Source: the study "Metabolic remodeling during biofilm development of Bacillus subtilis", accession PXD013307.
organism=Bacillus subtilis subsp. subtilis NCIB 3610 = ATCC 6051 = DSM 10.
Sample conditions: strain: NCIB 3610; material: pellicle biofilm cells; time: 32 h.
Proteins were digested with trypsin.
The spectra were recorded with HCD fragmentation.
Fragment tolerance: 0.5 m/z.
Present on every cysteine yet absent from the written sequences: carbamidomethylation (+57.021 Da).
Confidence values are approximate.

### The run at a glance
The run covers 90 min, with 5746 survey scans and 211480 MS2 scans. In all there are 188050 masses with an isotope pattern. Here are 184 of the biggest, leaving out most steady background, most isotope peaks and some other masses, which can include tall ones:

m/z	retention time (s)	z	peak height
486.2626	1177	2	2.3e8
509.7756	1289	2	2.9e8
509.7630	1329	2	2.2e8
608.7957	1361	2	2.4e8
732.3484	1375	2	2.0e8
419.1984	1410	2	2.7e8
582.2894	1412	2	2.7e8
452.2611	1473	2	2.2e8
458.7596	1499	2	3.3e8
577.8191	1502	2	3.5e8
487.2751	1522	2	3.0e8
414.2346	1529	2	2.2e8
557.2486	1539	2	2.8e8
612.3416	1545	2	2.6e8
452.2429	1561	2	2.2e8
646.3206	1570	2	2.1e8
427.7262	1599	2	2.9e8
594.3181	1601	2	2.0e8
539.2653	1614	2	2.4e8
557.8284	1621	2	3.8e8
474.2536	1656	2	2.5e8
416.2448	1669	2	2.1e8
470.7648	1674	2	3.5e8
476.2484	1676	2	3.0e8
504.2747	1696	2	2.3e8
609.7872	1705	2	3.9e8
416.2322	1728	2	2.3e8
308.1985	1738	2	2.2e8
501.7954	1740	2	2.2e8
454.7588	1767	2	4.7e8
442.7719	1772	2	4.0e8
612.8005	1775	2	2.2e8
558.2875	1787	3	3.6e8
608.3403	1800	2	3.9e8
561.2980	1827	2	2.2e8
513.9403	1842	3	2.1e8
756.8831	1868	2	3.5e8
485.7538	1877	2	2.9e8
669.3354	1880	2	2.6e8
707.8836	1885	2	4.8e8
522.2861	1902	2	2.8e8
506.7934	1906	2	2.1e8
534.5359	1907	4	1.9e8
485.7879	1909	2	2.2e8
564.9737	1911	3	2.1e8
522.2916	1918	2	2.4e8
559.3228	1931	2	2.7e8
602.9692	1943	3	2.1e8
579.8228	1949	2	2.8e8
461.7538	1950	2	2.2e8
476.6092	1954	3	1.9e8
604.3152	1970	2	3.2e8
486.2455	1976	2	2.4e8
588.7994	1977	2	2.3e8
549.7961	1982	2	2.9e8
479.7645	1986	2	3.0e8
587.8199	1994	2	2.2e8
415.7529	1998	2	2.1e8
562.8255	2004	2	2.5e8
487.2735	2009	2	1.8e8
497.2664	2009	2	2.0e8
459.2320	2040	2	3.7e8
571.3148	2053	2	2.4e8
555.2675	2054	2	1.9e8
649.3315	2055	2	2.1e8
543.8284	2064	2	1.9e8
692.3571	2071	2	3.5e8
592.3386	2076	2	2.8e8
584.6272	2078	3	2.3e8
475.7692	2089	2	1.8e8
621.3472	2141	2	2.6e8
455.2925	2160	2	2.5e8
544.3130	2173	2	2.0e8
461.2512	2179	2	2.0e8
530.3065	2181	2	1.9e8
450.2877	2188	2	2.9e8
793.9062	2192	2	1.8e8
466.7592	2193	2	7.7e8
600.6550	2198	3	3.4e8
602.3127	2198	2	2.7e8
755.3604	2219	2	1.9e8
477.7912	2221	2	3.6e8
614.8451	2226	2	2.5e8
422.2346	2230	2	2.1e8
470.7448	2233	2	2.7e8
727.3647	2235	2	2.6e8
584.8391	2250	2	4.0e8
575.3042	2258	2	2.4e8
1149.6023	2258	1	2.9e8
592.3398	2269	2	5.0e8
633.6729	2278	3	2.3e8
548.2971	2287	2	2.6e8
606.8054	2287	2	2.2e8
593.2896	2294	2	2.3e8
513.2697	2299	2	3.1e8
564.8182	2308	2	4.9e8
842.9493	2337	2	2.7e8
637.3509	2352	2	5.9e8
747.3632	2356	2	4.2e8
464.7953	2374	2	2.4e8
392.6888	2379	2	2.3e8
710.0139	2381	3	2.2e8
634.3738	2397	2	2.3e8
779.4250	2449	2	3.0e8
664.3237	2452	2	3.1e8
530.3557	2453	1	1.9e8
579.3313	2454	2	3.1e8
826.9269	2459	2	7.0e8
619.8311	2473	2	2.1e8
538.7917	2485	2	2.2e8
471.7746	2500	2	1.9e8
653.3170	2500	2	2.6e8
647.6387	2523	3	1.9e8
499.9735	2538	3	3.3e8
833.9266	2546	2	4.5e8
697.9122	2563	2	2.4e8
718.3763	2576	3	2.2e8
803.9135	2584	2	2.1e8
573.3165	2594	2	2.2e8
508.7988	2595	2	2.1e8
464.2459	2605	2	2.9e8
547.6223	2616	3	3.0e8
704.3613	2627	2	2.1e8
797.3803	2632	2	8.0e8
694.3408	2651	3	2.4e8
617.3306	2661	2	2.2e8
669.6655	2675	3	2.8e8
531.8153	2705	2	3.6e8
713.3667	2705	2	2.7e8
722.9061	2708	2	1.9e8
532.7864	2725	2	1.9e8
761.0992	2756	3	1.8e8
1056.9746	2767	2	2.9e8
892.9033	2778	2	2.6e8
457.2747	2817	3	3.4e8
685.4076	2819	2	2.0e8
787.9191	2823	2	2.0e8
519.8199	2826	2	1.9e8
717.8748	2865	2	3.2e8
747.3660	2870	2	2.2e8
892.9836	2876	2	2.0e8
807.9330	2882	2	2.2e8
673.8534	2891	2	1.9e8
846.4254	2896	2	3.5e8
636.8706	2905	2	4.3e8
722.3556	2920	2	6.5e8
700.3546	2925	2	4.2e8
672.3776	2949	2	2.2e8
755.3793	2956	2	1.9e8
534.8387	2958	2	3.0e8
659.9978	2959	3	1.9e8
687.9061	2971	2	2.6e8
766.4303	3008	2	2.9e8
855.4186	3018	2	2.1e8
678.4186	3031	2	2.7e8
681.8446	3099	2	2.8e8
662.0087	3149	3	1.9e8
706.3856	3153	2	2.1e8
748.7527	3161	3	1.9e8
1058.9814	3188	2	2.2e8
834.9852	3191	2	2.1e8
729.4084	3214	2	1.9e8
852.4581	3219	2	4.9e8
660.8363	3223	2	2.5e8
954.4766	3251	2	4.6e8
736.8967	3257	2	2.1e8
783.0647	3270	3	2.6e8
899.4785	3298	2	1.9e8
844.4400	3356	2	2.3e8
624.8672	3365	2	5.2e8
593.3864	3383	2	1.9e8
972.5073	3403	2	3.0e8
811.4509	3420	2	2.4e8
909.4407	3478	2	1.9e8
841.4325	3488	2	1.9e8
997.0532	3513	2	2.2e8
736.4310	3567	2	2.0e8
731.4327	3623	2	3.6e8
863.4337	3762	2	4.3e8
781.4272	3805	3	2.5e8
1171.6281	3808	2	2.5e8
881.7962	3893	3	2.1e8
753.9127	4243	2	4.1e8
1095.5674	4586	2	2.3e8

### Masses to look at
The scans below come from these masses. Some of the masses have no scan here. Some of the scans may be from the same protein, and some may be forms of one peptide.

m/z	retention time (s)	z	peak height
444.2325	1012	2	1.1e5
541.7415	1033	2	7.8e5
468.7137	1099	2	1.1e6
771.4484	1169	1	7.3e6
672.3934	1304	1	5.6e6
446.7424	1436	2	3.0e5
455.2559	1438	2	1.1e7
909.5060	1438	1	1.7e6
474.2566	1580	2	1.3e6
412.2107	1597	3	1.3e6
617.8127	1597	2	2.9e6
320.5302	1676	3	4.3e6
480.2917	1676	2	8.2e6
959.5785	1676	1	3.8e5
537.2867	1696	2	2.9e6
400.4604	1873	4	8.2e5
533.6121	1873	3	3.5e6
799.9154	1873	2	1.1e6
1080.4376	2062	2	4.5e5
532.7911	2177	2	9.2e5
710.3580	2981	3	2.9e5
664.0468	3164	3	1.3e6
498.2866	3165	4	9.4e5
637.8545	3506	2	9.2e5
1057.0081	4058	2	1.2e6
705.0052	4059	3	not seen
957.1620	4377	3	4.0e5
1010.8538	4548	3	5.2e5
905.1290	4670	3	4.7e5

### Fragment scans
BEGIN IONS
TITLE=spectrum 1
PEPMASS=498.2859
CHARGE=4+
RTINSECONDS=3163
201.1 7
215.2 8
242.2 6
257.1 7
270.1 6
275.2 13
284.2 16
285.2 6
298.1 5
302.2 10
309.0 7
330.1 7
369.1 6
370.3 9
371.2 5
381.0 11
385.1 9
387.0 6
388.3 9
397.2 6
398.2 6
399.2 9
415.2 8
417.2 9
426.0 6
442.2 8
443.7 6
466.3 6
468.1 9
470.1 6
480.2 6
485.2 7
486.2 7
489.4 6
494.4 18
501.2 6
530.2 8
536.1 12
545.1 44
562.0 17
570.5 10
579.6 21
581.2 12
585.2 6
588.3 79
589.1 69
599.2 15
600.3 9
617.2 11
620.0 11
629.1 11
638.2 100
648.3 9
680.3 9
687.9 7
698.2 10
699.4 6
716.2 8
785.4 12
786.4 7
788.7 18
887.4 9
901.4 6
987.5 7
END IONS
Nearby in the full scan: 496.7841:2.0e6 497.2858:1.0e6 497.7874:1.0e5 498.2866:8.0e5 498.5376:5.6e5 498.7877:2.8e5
Marked peaks: 201.1 is b2 | 257.1 is y2-18 | 275.2 is y2 | 284.2 is b3-18 | 302.2 is b3 | 370.3 is y3-18 | 388.3 is y3 | 397.2 is b4-18 | 415.2 is b4 | 501.2 is y4 | 530.2 is b5 | 545.1 is y9^2+ | 588.3 is y10^2+ | 599.2 is b6-18 | 617.2 is b6 | 638.2 is y11^2+ | 648.3 is y5 | 698.2 is b7-18 | 699.4 is b7-18 isotope | 716.2 is b7 | 785.4 is y6 | 786.4 is y6 isotope | 788.7 is y14^2+ | 987.5 is y8
Peptide call: LSTLDSVVSTTTHFILKK
Reliability: confident, 99%
Protein: Uncharacterized HTH-type transcriptional regulator YugG (yugG, O05236)

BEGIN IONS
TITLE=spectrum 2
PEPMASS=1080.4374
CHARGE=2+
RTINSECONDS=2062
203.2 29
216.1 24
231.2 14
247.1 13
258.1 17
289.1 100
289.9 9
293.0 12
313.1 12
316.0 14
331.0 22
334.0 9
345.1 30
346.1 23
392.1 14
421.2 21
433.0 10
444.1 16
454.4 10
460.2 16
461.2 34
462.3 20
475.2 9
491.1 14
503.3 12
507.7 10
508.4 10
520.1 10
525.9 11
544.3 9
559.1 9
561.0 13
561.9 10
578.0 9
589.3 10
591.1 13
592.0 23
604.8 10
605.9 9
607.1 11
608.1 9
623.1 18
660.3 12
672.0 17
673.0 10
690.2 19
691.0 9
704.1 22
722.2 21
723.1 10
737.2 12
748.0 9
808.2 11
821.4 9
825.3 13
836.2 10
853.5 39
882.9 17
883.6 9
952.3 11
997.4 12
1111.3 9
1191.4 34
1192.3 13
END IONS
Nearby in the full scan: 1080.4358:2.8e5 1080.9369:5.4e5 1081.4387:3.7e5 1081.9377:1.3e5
Marked peaks: 203.2 is a2 | 231.2 is b2 | 289.1 is y2 | 433.0 is b4 | 444.1 is y4-17 | 461.2 is y4 | 544.3 is b5-17 | 561.0 is b5 | 592.0 is y5 | 604.8 is y10^2+ | 690.2 is b6 | 691.0 is b6 isotope | 825.3 is a7 | 836.2 is b7-17 | 853.5 is b7 | 952.3 is b8 | 997.4 is y8 | 1111.3 is y9 | 1191.4 is y10-17 | 1192.3 is y10-17 isotope
Peptide call: VMDSQEYVPNNCMMGDNR
Reliability: confident, 99%
Protein: DNA mismatch repair protein MutS (mutS, P49849)

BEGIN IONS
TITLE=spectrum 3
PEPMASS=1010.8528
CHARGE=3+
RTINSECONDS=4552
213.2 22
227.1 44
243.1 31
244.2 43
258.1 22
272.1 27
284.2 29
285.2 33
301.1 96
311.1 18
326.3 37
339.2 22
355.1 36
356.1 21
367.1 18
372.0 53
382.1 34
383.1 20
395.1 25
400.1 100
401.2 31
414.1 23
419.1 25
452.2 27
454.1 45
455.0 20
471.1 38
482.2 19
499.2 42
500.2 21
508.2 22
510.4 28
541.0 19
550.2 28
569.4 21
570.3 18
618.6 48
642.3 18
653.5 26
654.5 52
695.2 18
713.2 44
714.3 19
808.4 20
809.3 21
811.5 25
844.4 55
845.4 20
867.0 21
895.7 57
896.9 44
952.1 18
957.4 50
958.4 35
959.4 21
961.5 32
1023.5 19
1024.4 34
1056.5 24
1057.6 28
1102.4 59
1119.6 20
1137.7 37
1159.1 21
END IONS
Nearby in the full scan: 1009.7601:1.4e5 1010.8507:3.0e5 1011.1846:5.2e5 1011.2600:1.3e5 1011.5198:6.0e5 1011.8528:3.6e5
Marked peaks: 272.1 is y2 | 285.2 is b3 | 382.1 is b4-18 | 400.1 is b4 | 401.2 is b4 isotope | 419.1 is y3 | 482.2 is b5-17 | 499.2 is b5 | 550.2 is y4 | 695.2 is y5-18 | 713.2 is y5 | 714.3 is y5 isotope | 844.4 is y6 | 845.4 is y6 isotope | 895.7 is y15^2+ | 952.1 is y16^2+ | 957.4 is y7 | 958.4 is y7 isotope | 1056.5 is y8 | 1102.4 is y18^2+ | 1159.1 is y19^2+
Peptide call: VGQDVSEIWNIHGSILPEVLMYMFPR
Reliability: probable, 90%
Protein: SPbeta prophage-derived stress response protein SCP1 (yorD, P68575)

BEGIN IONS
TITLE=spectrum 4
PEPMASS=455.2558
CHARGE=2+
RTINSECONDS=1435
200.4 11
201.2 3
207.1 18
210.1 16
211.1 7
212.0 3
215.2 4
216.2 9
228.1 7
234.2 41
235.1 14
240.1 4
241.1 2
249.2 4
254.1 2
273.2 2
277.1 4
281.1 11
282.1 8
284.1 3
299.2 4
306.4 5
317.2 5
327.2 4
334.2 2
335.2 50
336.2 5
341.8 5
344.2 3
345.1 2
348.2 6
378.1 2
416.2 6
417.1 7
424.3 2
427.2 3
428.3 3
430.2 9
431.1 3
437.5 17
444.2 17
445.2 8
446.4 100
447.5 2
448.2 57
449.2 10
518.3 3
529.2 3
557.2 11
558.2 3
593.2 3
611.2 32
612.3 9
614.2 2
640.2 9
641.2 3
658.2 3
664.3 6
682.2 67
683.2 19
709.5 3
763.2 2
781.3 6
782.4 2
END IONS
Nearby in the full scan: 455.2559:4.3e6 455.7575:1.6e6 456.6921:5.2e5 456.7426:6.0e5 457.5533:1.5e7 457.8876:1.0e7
Marked peaks: 210.1 is b2-18 | 228.1 is b2 | 234.2 is y2 | 281.1 is b3-18 | 299.2 is b3 | 317.2 is y3-18 | 335.2 is y3 | 430.2 is y4-18 | 444.2 is b4-18 | 446.4 is parent-18^2+ | 448.2 is y4 | 449.2 is y4 isotope | 557.2 is b5-18 | 611.2 is y5 | 612.3 is y5 isotope | 658.2 is b6-18 | 664.3 is y6-18 | 682.2 is y6 | 683.2 is y6 isotope
Peptide call: QVAYLTSK
Reliability: confident, 99%
Protein: SPbeta prophage-derived stress response protein SCP1 (yorD, P68575)

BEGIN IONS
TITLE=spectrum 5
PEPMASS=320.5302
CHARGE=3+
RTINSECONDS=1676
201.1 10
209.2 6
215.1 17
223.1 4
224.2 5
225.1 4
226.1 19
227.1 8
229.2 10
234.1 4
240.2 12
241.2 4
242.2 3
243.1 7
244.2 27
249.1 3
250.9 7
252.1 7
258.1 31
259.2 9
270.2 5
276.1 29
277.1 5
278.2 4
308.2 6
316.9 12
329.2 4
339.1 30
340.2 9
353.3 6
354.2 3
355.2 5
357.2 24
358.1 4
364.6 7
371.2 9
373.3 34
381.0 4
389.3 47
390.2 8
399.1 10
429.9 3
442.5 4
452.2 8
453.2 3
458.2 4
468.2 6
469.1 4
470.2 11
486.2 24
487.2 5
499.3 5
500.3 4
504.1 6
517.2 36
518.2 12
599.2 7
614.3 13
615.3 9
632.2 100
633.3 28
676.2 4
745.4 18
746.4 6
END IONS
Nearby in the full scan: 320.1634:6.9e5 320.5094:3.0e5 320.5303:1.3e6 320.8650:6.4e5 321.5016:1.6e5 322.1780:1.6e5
Marked peaks: 215.1 is b2 | 258.1 is y2-18 | 276.1 is y2 | 316.9 is y5^2+ | 371.2 is y3-18 | 373.3 is y6^2+ | 389.3 is y3 | 390.2 is y3 isotope | 429.9 is y7^2+ | 517.2 is y4 | 518.2 is y4 isotope | 614.3 is y5-18 | 632.2 is y5 | 633.3 is y5 isotope | 745.4 is y6 | 746.4 is y6 isotope
Peptide call: TIIDKLEK
Reliability: confident, 99%
Protein: Uncharacterized HTH-type transcriptional regulator YugG (yugG, O05236)

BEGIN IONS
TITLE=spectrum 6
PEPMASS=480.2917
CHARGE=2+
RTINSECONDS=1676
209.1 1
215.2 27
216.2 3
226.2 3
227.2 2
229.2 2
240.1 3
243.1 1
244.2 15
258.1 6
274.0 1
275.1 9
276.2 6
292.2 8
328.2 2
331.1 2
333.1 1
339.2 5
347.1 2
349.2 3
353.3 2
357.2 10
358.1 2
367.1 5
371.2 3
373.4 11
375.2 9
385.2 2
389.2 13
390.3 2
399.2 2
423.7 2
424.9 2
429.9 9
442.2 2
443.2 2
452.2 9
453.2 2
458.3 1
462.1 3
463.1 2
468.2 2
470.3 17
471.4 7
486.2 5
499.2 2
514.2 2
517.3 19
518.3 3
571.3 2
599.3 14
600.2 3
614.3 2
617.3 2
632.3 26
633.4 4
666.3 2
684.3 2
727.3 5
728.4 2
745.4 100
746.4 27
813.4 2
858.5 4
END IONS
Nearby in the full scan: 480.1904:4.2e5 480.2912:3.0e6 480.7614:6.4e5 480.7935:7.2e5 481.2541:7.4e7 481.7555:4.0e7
Same neutral mass as scan 5, in a different charge state and at about the same time. The peaks in common include that scan's b2, y2, y3, y4, y5, y6, y6^2+ and y7^2+.
Marked peaks: 215.2 is b2 | 258.1 is y2-18 | 276.2 is y2 | 371.2 is y3-18 | 373.4 is y6^2+ | 389.2 is y3 | 390.3 is y3 isotope | 429.9 is y7^2+ | 499.2 is y4-18 | 517.3 is y4 | 518.3 is y4 isotope | 571.3 is b5 | 614.3 is y5-18 | 632.3 is y5 | 633.4 is y5 isotope | 684.3 is b6 | 727.3 is y6-18 | 745.4 is y6 | 746.4 is y6 isotope | 858.5 is y7
Peptide call: TIIDKLEK
Reliability: confident, 99%
Protein: Uncharacterized HTH-type transcriptional regulator YugG (yugG, O05236)

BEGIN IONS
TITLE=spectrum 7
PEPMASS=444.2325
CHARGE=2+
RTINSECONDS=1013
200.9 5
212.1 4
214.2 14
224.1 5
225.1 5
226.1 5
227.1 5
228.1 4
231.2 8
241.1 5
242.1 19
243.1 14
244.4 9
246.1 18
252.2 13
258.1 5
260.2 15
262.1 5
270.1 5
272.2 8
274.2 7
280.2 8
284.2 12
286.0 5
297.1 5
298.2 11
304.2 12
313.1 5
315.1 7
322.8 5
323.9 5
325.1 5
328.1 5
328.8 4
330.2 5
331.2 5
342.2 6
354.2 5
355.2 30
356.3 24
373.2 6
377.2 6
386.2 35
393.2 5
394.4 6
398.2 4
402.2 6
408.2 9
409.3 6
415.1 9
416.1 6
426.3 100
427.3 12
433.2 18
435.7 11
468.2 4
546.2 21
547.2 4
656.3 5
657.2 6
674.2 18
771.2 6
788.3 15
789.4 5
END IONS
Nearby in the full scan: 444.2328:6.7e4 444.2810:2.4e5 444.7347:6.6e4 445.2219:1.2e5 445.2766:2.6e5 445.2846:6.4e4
Marked peaks: 214.2 is b2 | 304.2 is y2 | 342.2 is b3 | 433.2 is y3 | 546.2 is y4 | 547.2 is y4 isotope | 656.3 is y5-18 | 674.2 is y5 | 788.3 is y6 | 789.4 is y6 isotope
Peptide call: VNQIEER
Reliability: confident, 99%
Protein: DNA mismatch repair protein MutS (mutS, P49849)

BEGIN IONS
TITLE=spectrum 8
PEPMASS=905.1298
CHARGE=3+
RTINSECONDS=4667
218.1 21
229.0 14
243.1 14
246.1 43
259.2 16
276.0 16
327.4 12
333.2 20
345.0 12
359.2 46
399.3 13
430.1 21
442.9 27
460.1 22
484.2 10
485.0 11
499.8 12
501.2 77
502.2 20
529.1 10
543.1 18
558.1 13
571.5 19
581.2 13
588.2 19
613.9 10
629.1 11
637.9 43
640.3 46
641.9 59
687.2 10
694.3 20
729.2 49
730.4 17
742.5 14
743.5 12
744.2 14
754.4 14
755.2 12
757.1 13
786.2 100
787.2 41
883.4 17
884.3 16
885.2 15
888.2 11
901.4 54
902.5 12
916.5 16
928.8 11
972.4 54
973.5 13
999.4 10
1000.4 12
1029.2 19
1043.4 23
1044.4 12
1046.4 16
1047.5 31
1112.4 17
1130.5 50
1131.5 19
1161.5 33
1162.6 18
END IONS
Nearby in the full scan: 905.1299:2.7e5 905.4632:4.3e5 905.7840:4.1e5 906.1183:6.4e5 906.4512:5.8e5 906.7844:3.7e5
Marked peaks: 229.0 is b2 | 246.1 is y2 | 333.2 is y3 | 543.1 is b5 | 640.3 is y6 | 742.5 is b13^2+ | 754.4 is y7 | 883.4 is y8 | 999.4 is b9 | 1046.4 is y9 | 1112.4 is b10
Peptide call: IDPCGDVLELLEEALYENPPLSVK
Reliability: probable, 90%
Protein: DNA mismatch repair protein MutS (mutS, P49849)

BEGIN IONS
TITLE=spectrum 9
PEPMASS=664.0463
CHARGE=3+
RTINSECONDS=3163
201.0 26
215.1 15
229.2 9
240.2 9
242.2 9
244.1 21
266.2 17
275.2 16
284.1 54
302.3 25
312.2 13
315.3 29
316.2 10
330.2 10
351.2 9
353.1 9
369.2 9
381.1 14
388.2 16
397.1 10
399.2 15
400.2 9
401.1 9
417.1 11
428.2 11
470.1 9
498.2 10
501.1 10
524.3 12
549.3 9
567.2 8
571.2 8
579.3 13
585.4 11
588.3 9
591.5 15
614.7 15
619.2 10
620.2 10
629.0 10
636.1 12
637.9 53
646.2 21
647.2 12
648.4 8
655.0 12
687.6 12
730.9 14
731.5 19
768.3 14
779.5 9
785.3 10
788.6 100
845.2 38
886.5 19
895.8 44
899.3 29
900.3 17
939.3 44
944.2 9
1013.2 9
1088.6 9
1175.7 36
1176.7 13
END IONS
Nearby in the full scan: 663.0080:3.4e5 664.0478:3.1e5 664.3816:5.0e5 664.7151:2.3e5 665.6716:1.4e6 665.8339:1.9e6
Same neutral mass as scan 1, at another charge and at about the same time. The peaks in common include scan 1's b2, b3, y2, y3, y6, y10^2+, y11^2+ and y14^2+.
Marked peaks: 201.0 is b2 | 275.2 is y2 | 284.1 is b3-18 | 302.3 is b3 | 388.2 is y3 | 588.3 is y10^2+ | 637.9 is y11^2+ | 687.6 is y12^2+ | 730.9 is y13^2+ | 785.3 is y6 | 788.6 is y14^2+ | 845.2 is y15^2+ | 886.5 is y7 | 895.8 is y16^2+ | 939.3 is y17^2+ | 1088.6 is y9 | 1175.7 is y10 | 1176.7 is y10 isotope
Peptide call: LSTLDSVVSTTTHFILKK
Reliability: confident, 99%
Protein: Uncharacterized HTH-type transcriptional regulator YugG (yugG, O05236)

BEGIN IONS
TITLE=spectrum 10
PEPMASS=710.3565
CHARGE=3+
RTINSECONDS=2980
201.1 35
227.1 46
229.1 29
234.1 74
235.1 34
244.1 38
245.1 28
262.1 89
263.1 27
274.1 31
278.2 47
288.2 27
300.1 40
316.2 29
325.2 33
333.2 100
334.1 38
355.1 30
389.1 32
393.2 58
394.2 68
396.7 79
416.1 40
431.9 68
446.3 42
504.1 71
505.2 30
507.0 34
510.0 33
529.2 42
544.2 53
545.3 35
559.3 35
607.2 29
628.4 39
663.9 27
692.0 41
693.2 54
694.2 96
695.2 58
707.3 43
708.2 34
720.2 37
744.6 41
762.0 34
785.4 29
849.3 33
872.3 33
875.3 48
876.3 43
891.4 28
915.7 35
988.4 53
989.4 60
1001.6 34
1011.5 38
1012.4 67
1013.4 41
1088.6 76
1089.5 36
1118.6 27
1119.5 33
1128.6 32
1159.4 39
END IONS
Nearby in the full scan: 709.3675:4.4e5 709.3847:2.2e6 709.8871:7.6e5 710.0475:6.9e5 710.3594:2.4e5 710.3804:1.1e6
Marked peaks: 201.1 is b2 | 227.1 is b4^2+ | 278.2 is y2 | 288.2 is a3 | 316.2 is b3 | 510.0 is b9^2+ | 559.3 is b10^2+ | 607.2 is y5 | 694.2 is b6 | 720.2 is y6 | 762.0 is b13^2+ | 849.3 is y7 | 891.4 is b15^2+ | 1012.4 is y8 | 1013.4 is y8 isotope
Peptide call: SLDHLQPVQVYELEEAMK
Reliability: confident, 99%
Protein: DNA mismatch repair protein MutS (mutS, P49849)

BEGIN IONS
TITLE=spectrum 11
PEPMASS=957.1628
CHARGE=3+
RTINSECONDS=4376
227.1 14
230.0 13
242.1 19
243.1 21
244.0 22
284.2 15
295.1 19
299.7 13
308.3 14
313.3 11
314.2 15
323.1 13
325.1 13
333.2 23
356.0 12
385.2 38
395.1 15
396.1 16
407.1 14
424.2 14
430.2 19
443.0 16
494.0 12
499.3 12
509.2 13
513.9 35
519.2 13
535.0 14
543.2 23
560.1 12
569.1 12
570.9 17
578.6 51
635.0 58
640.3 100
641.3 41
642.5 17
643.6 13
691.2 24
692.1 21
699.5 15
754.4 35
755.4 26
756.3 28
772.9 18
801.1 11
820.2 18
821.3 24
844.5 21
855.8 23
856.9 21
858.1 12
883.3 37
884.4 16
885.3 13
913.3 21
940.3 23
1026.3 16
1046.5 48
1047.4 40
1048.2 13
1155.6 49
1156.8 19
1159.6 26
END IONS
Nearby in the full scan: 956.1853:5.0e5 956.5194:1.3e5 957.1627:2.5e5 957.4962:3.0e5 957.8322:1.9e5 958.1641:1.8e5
Relative to scan 8, this peptide measures about 156.10 Da heavier. The peaks in common include that scan's y3, y6, y7, y8 and y9. Shifted by that mass: scan 8's b2 to 385.2 (b3 here).
Marked peaks: 242.1 is a2 or b4^2+ | 333.2 is y3 | 385.2 is b3 | 513.9 is b9^2+ | 543.2 is y5 | 578.6 is b10^2+ | 635.0 is b11^2+ | 640.3 is y6 | 641.3 is y6 isotope | 691.2 is b12^2+ | 754.4 is y7 | 756.3 is b13^2+ | 855.8 is b15^2+ | 883.3 is y8 | 884.4 is y8 isotope | 913.3 is b8 | 1026.3 is b9 | 1046.5 is y9 | 1047.4 is y9 isotope | 1159.6 is y10
Peptide call: RIDPCGDVLELLEEALYENPPLSVK
Reliability: confident, 99%
Protein: DNA mismatch repair protein MutS (mutS, P49849)

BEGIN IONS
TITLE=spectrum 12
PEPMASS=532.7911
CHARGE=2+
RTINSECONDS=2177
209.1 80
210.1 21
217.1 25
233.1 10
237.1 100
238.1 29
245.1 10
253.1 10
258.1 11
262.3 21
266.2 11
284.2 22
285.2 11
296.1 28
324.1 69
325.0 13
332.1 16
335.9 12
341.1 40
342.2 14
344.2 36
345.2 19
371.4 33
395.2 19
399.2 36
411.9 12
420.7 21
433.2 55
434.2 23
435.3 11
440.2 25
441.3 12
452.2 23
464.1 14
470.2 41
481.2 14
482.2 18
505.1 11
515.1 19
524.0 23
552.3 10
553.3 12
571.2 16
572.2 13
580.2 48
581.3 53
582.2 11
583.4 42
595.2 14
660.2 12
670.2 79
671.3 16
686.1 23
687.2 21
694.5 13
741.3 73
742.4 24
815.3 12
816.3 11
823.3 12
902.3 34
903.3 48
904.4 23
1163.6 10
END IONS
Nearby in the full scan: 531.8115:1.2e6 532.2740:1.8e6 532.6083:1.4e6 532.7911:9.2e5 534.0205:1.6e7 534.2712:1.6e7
Marked peaks: 245.1 is y2-17 | 262.3 is y2 | 296.1 is a3 | 324.1 is b3 | 335.9 is y6^2+ | 371.4 is y7^2+ | 395.2 is b4 | 399.2 is y3 | 420.7 is y8^2+ | 452.2 is y4-18 | 464.1 is b5-18 | 470.2 is y4 | 482.2 is b5 | 524.0 is parent-18^2+ | 583.4 is y5 | 595.2 is b6 | 670.2 is y6 | 671.3 is y6 isotope | 741.3 is y7 | 742.4 is y7 isotope
Peptide call: (pyro)-QLVASLAHDK
Reliability: confident, 99%
Protein: DNA mismatch repair protein MutS (mutS, P49849)

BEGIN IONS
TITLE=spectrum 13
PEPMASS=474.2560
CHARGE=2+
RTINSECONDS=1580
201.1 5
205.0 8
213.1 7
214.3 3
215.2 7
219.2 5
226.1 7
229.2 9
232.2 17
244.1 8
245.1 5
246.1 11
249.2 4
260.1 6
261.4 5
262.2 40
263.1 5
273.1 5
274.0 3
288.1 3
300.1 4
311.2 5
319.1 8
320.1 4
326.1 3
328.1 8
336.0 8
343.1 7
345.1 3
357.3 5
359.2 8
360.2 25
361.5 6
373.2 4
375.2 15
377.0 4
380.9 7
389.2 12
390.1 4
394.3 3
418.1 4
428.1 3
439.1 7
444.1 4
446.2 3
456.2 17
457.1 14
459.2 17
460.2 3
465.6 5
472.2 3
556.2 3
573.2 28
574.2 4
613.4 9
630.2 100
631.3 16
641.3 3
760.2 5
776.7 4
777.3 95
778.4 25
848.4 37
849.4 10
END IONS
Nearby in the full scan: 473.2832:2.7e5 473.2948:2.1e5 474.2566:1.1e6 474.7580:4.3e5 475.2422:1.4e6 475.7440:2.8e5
Marked peaks: 246.1 is y2 | 300.1 is b3-18 | 343.1 is y3-17 | 360.2 is y3 | 375.2 is b4 | 389.2 is y7^2+ | 459.2 is y4 | 460.2 is y4 isotope | 472.2 is b5-17 | 573.2 is y5 | 574.2 is y5 isotope | 630.2 is y6 | 631.3 is y6 isotope | 777.3 is y7 | 778.4 is y7 isotope | 848.4 is y8 | 849.4 is y8 isotope
Peptide call: VAFGNVNAR
Reliability: confident, 99%
Protein: DNA mismatch repair protein MutS (mutS, P49849)

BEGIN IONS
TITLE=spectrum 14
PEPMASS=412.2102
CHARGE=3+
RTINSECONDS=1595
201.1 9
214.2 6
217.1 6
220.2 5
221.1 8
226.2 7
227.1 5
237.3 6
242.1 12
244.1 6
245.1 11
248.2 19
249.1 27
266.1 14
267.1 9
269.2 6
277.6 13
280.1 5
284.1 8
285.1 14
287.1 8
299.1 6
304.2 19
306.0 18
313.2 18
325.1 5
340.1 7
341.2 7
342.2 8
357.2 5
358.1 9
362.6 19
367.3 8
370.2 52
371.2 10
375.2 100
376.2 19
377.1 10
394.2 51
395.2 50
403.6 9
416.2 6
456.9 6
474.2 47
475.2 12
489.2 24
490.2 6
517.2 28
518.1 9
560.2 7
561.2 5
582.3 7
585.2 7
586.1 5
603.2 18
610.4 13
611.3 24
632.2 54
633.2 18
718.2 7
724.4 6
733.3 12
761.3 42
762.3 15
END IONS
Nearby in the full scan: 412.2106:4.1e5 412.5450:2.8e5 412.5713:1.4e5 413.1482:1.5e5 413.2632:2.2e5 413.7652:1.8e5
Marked peaks: 214.2 is b2 | 285.1 is a3 | 304.2 is y2 | 313.2 is b3 | 342.2 is a4 | 357.2 is y3-18 | 358.1 is y3-17 | 370.2 is b4 | 371.2 is b4 isotope | 375.2 is y3 | 376.2 is y3 isotope | 474.2 is y4 | 475.2 is y4 isotope | 517.2 is b5 | 518.1 is b5 isotope | 585.2 is y5-18 | 603.2 is y5 | 632.2 is b6 | 633.2 is b6 isotope | 718.2 is y6 | 761.3 is b7 | 762.3 is b7 isotope
Peptide call: RGVGFDEVAER
Reliability: confident, 99%
Protein: Uncharacterized HTH-type transcriptional regulator YugG (yugG, O05236)

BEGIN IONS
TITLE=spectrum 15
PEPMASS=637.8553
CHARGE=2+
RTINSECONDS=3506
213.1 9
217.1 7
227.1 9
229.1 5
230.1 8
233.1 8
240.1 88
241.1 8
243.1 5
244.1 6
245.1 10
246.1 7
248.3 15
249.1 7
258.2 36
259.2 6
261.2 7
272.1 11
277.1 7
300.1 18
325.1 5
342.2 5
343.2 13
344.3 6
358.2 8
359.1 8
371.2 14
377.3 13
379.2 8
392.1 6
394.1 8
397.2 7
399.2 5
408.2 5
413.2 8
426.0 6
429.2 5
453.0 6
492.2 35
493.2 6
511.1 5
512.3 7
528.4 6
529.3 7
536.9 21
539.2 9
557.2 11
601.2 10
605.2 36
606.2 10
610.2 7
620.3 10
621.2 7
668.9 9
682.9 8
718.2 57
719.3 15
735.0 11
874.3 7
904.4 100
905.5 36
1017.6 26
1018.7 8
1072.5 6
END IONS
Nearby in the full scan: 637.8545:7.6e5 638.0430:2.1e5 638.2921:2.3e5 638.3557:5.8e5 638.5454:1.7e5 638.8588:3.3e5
Marked peaks: 240.1 is b3-18 | 248.3 is y2 | 258.2 is b3 | 343.2 is a4 | 359.1 is y3-18 | 371.2 is b4 | 377.3 is y3 | 492.2 is y4 | 493.2 is y4 isotope | 529.3 is a5 | 539.2 is b5-18 | 557.2 is b5 | 605.2 is y5 | 606.2 is y5 isotope | 718.2 is y6 | 719.3 is y6 isotope | 904.4 is y7 | 905.5 is y7 isotope | 1017.6 is y8 | 1018.7 is y8 isotope
Peptide call: GSLLWLLDETK
Reliability: confident, 99%
Protein: DNA mismatch repair protein MutS (mutS, P49849)

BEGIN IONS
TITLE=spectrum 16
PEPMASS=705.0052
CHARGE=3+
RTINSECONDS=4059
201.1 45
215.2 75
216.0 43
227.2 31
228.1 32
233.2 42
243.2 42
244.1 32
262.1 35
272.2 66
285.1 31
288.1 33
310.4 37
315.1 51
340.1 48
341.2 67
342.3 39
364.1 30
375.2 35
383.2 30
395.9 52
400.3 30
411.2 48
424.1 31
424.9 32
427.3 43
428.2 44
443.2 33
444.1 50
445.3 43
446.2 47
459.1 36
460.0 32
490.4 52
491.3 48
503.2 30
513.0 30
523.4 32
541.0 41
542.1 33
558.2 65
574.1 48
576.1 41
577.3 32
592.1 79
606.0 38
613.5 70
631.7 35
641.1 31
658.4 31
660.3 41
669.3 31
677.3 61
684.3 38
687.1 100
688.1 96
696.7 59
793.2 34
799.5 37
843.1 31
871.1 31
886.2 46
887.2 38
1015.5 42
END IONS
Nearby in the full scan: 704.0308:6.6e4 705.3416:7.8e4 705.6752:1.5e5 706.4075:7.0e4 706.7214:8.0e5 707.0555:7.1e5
Marked peaks: 201.1 is b2 | 315.1 is b3 | 428.2 is b4 | 613.5 is y10^2+ | 684.3 is y5 | 886.2 is y7 | 1015.5 is y8
Peptide call: SLNILDMTPLEAMNEMYK
Reliability: confident, 99%
Protein: DNA mismatch repair protein MutS (mutS, P49849)

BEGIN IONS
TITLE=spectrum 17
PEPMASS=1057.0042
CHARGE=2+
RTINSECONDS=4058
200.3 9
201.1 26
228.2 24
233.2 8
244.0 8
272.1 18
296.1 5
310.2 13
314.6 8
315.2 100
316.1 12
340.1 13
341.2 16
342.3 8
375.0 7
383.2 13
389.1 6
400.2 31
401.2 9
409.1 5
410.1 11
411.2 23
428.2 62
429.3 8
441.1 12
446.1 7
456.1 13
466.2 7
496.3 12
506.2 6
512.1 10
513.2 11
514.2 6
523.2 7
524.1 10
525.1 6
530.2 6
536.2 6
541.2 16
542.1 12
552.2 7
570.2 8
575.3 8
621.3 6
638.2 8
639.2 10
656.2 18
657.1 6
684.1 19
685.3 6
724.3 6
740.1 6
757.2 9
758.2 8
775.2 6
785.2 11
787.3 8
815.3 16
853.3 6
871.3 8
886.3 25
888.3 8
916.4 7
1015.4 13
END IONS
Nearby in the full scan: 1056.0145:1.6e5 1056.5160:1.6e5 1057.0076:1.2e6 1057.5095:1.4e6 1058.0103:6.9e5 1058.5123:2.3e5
Same neutral mass as scan 16, at another charge and at about the same time. Recurring here: scan 16's b2, b3, b4, y5, y7 and y8.
Marked peaks: 201.1 is b2 | 310.2 is y2 | 315.2 is b3 | 400.2 is a4 | 410.1 is b4-18 | 411.2 is b4-17 | 428.2 is b4 | 429.3 is b4 isotope | 441.1 is y3 | 513.2 is a5 | 523.2 is b5-18 | 541.2 is b5 | 552.2 is y4-18 | 570.2 is y4 | 638.2 is b6-18 | 639.2 is b6-17 | 656.2 is b6 | 657.1 is b6 isotope | 684.1 is y5 | 685.3 is y5 isotope | 787.3 is b7 | 815.3 is y6 | 871.3 is b8-17 | 886.3 is y7 | 888.3 is b8 | 1015.4 is y8
Peptide call: SLNILDMTPLEAMNEMYK
Reliability: confident, 99%
Protein: DNA mismatch repair protein MutS (mutS, P49849)

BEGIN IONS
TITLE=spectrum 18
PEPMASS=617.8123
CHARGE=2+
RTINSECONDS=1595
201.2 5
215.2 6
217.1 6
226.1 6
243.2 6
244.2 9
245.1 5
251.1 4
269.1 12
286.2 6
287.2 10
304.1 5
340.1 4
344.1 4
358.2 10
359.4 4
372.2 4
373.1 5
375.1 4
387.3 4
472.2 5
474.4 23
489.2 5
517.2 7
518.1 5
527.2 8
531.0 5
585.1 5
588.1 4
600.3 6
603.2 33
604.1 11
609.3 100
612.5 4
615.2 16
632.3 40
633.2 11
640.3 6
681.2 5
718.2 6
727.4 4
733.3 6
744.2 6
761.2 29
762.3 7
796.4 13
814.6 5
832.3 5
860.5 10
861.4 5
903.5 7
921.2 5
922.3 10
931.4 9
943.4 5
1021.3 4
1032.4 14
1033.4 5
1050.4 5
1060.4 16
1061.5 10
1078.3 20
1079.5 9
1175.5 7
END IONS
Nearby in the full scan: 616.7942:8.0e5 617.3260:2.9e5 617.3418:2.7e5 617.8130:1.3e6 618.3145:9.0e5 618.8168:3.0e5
Same neutral mass as scan 14, at another charge and at about the same time. Recurring here: scan 14's b5, b6, b7, y2, y3, y4, y5 and y6.
Marked peaks: 304.1 is y2 | 358.2 is y3-17 | 375.1 is y3 | 474.4 is y4 | 489.2 is a5 | 517.2 is b5 | 603.2 is y5 | 604.1 is y5 isotope | 615.2 is b6-17 | 632.3 is b6 | 633.2 is b6 isotope | 718.2 is y6 | 733.3 is a7 | 744.2 is b7-17 | 761.2 is b7 | 762.3 is b7 isotope | 860.5 is b8 | 861.4 is b8 isotope | 922.3 is y8 | 931.4 is b9 | 1032.4 is a10 | 1060.4 is b10 | 1061.5 is b10 isotope | 1078.3 is y10 | 1079.5 is y10 isotope
Peptide call: RGVGFDEVAER
Reliability: confident, 99%
Protein: Uncharacterized HTH-type transcriptional regulator YugG (yugG, O05236)

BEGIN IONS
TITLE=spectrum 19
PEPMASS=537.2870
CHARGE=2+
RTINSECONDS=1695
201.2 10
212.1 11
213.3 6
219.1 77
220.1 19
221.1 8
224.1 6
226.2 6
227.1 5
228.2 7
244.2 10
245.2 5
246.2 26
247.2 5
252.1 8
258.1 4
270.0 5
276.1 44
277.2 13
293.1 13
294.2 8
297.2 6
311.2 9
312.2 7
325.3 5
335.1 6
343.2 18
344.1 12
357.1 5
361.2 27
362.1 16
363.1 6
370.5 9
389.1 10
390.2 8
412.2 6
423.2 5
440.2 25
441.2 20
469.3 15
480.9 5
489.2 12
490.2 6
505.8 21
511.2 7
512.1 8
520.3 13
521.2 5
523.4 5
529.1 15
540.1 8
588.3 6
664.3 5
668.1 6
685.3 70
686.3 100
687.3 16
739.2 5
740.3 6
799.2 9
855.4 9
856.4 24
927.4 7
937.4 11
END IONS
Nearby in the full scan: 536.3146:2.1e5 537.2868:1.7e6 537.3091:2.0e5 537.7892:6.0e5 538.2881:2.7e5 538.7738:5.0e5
Marked peaks: 201.2 is b2-18 | 219.1 is b2 | 228.2 is y2-18 | 246.2 is y2 | 258.1 is b3-18 | 276.1 is b3 | 343.2 is y6^2+ | 357.1 is y3-18 | 361.2 is a4 | 389.1 is b4 | 489.2 is y4 | 588.3 is y5 | 685.3 is y6 | 855.4 is y8 | 927.4 is b9
Peptide call: M(ox)AGIPVNEVK
Reliability: confident, 99%
Protein: Uncharacterized HTH-type transcriptional regulator YugG (yugG, O05236)

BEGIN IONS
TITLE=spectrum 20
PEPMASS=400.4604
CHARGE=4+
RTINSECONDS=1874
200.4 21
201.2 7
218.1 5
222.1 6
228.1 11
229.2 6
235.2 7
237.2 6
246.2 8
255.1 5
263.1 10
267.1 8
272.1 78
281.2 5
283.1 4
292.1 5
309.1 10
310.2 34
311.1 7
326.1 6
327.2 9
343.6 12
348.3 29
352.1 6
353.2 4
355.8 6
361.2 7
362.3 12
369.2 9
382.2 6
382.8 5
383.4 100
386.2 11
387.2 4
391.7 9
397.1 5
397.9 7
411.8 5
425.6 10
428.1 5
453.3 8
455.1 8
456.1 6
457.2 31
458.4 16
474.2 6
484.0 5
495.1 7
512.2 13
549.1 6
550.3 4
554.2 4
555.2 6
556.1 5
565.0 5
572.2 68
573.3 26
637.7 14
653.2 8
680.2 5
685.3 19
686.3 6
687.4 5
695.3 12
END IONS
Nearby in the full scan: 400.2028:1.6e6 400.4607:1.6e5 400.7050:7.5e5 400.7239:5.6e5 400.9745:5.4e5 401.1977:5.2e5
Marked peaks: 228.1 is b2 | 246.2 is y2 | 361.2 is y3 | 362.3 is b7^2+
Peptide call: KVDGHEGVTAMIDVK
Reliability: probable, 95%
Protein: Uncharacterized HTH-type transcriptional regulator YugG (yugG, O05236)

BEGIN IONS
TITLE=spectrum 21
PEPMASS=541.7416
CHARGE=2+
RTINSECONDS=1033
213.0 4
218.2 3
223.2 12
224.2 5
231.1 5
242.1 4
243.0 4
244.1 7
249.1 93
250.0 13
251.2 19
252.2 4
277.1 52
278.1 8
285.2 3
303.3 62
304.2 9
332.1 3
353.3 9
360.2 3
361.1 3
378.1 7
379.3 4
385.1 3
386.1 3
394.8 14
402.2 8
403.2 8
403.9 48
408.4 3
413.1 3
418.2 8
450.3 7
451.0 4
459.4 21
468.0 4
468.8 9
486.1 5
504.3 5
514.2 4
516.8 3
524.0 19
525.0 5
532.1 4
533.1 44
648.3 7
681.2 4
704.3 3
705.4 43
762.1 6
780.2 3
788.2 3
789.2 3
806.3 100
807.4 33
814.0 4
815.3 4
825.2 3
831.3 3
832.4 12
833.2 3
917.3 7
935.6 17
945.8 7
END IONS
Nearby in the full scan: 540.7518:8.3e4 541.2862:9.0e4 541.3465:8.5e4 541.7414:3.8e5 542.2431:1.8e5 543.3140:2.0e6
Marked peaks: 249.1 is a2 | 277.1 is b2 | 285.2 is y2-18 | 303.3 is y2 | 353.3 is y6^2+ | 360.2 is b3-18 | 378.1 is b3 | 394.8 is y7-18^2+ | 403.9 is y7^2+ | 418.2 is y3 | 459.4 is y8-18^2+ | 532.1 is b5-18 | 648.3 is y5 | 705.4 is y6 | 780.2 is b7 | 806.3 is y7 | 807.4 is y7 isotope | 917.3 is y8-18 | 935.6 is y8
Peptide call: FETGDDDKR
Reliability: confident, 99%
Protein: Uncharacterized HTH-type transcriptional regulator YugG (yugG, O05236)

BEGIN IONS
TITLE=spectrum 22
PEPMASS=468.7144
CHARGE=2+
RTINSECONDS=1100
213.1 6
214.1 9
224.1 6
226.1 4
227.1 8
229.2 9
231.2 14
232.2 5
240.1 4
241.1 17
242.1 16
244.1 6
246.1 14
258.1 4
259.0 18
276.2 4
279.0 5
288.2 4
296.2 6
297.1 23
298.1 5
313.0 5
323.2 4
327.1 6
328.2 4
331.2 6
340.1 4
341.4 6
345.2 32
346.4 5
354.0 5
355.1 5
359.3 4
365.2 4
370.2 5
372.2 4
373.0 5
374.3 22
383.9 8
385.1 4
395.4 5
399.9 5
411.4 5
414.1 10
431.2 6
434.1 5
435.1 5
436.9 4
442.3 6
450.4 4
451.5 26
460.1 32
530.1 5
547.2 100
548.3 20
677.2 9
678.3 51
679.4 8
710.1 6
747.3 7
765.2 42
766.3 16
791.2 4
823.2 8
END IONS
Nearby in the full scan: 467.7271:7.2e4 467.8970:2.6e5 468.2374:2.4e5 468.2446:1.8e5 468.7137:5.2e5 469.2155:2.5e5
Marked peaks: 241.1 is b3-18 | 246.1 is y2 | 259.0 is b3 | 345.2 is y3 | 372.2 is b4-18 | 373.0 is b4-17 | 374.3 is y7-18^2+ | 530.1 is y5-17 | 547.2 is y5 | 548.3 is y5 isotope | 678.3 is y6 | 679.4 is y6 isotope | 747.3 is y7-18 | 765.2 is y7 | 766.3 is y7 isotope
Peptide call: GNSMSDVAR
Reliability: confident, 99%
Protein: Uncharacterized HTH-type transcriptional regulator YugG (yugG, O05236)

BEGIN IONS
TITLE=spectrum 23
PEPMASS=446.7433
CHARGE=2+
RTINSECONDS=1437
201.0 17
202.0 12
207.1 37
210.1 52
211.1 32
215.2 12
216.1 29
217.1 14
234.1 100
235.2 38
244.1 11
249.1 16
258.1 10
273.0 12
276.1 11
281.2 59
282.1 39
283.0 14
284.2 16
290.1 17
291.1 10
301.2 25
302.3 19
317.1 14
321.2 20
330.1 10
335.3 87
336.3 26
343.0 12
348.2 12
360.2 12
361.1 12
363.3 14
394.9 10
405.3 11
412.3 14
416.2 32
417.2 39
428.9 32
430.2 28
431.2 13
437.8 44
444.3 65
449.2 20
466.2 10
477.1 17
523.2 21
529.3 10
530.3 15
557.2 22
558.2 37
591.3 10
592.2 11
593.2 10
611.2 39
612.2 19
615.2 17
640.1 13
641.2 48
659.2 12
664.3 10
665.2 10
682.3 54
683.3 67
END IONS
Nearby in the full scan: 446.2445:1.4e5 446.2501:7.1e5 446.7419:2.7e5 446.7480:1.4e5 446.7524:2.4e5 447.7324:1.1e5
Against scan 4, this peptide measures about 17.03 Da lighter. Recurring here: scan 4's y2, y3, y5 and y6.
Marked peaks: 234.1 is y2 | 335.3 is y3 | 437.8 is parent-18^2+ | 558.2 is b5 | 611.2 is y5 | 612.2 is y5 isotope | 664.3 is y6-18 | 682.3 is y6
Peptide call: (pyro)-QVAYLTSK
Reliability: confident, 98%
Protein: SPbeta prophage-derived stress response protein SCP1 (yorD, P68575)

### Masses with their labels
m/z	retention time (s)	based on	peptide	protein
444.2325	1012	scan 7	VNQIEER	mutS
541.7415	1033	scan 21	FETGDDDKR	yugG
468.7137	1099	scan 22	GNSMSDVAR	yugG
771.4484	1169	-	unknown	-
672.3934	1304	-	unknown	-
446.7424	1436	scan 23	(pyro)-QVAYLTSK	yorD
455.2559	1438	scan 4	QVAYLTSK	yorD
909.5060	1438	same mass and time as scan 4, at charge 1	QVAYLTSK	yorD
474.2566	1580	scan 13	VAFGNVNAR	mutS
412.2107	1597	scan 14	RGVGFDEVAER	yugG
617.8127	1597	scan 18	RGVGFDEVAER	yugG
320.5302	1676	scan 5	TIIDKLEK	yugG
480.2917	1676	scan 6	TIIDKLEK	yugG
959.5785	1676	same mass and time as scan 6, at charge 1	TIIDKLEK	yugG
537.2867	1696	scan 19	M(ox)AGIPVNEVK	yugG
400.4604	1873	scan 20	KVDGHEGVTAMIDVK	yugG
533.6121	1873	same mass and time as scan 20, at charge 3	KVDGHEGVTAMIDVK	yugG
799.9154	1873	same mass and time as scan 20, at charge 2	KVDGHEGVTAMIDVK	yugG
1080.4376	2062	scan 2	VMDSQEYVPNNCMMGDNR	mutS
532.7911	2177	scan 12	(pyro)-QLVASLAHDK	mutS
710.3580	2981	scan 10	SLDHLQPVQVYELEEAMK	mutS
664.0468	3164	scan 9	LSTLDSVVSTTTHFILKK	yugG
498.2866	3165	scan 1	LSTLDSVVSTTTHFILKK	yugG
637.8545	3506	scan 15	GSLLWLLDETK	mutS
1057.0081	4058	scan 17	SLNILDMTPLEAMNEMYK	mutS
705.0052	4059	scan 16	SLNILDMTPLEAMNEMYK	mutS
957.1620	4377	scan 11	RIDPCGDVLELLEEALYENPPLSVK	mutS
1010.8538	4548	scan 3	VGQDVSEIWNIHGSILPEVLMYMFPR	yorD
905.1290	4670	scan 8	IDPCGDVLELLEEALYENPPLSVK	mutS

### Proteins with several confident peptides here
- Scans 1, 5, 6, 9, 14, 18, 19, 20, 21 and 22: 7 peptides of Uncharacterized HTH-type transcriptional regulator YugG (yugG, O05236). These scans cover residues 28-45, 60-74, 79-89, 114-122, 128-145 and 153-161 of its 166 residues.
- Scans 2, 7, 8, 10, 11, 12, 13, 15, 16 and 17: 9 peptides of DNA mismatch repair protein MutS (mutS, P49849). These scans cover residues 234-251, 273-283, 302-308, 342-350, 367-376, 383-407, 578-595 and 835-852 of its 858 residues.
- Scans 3, 4 and 23: 2 peptides of SPbeta prophage-derived stress response protein SCP1 (yorD, P68575). These scans cover residues 5-30 and 92-99 of its 104 residues.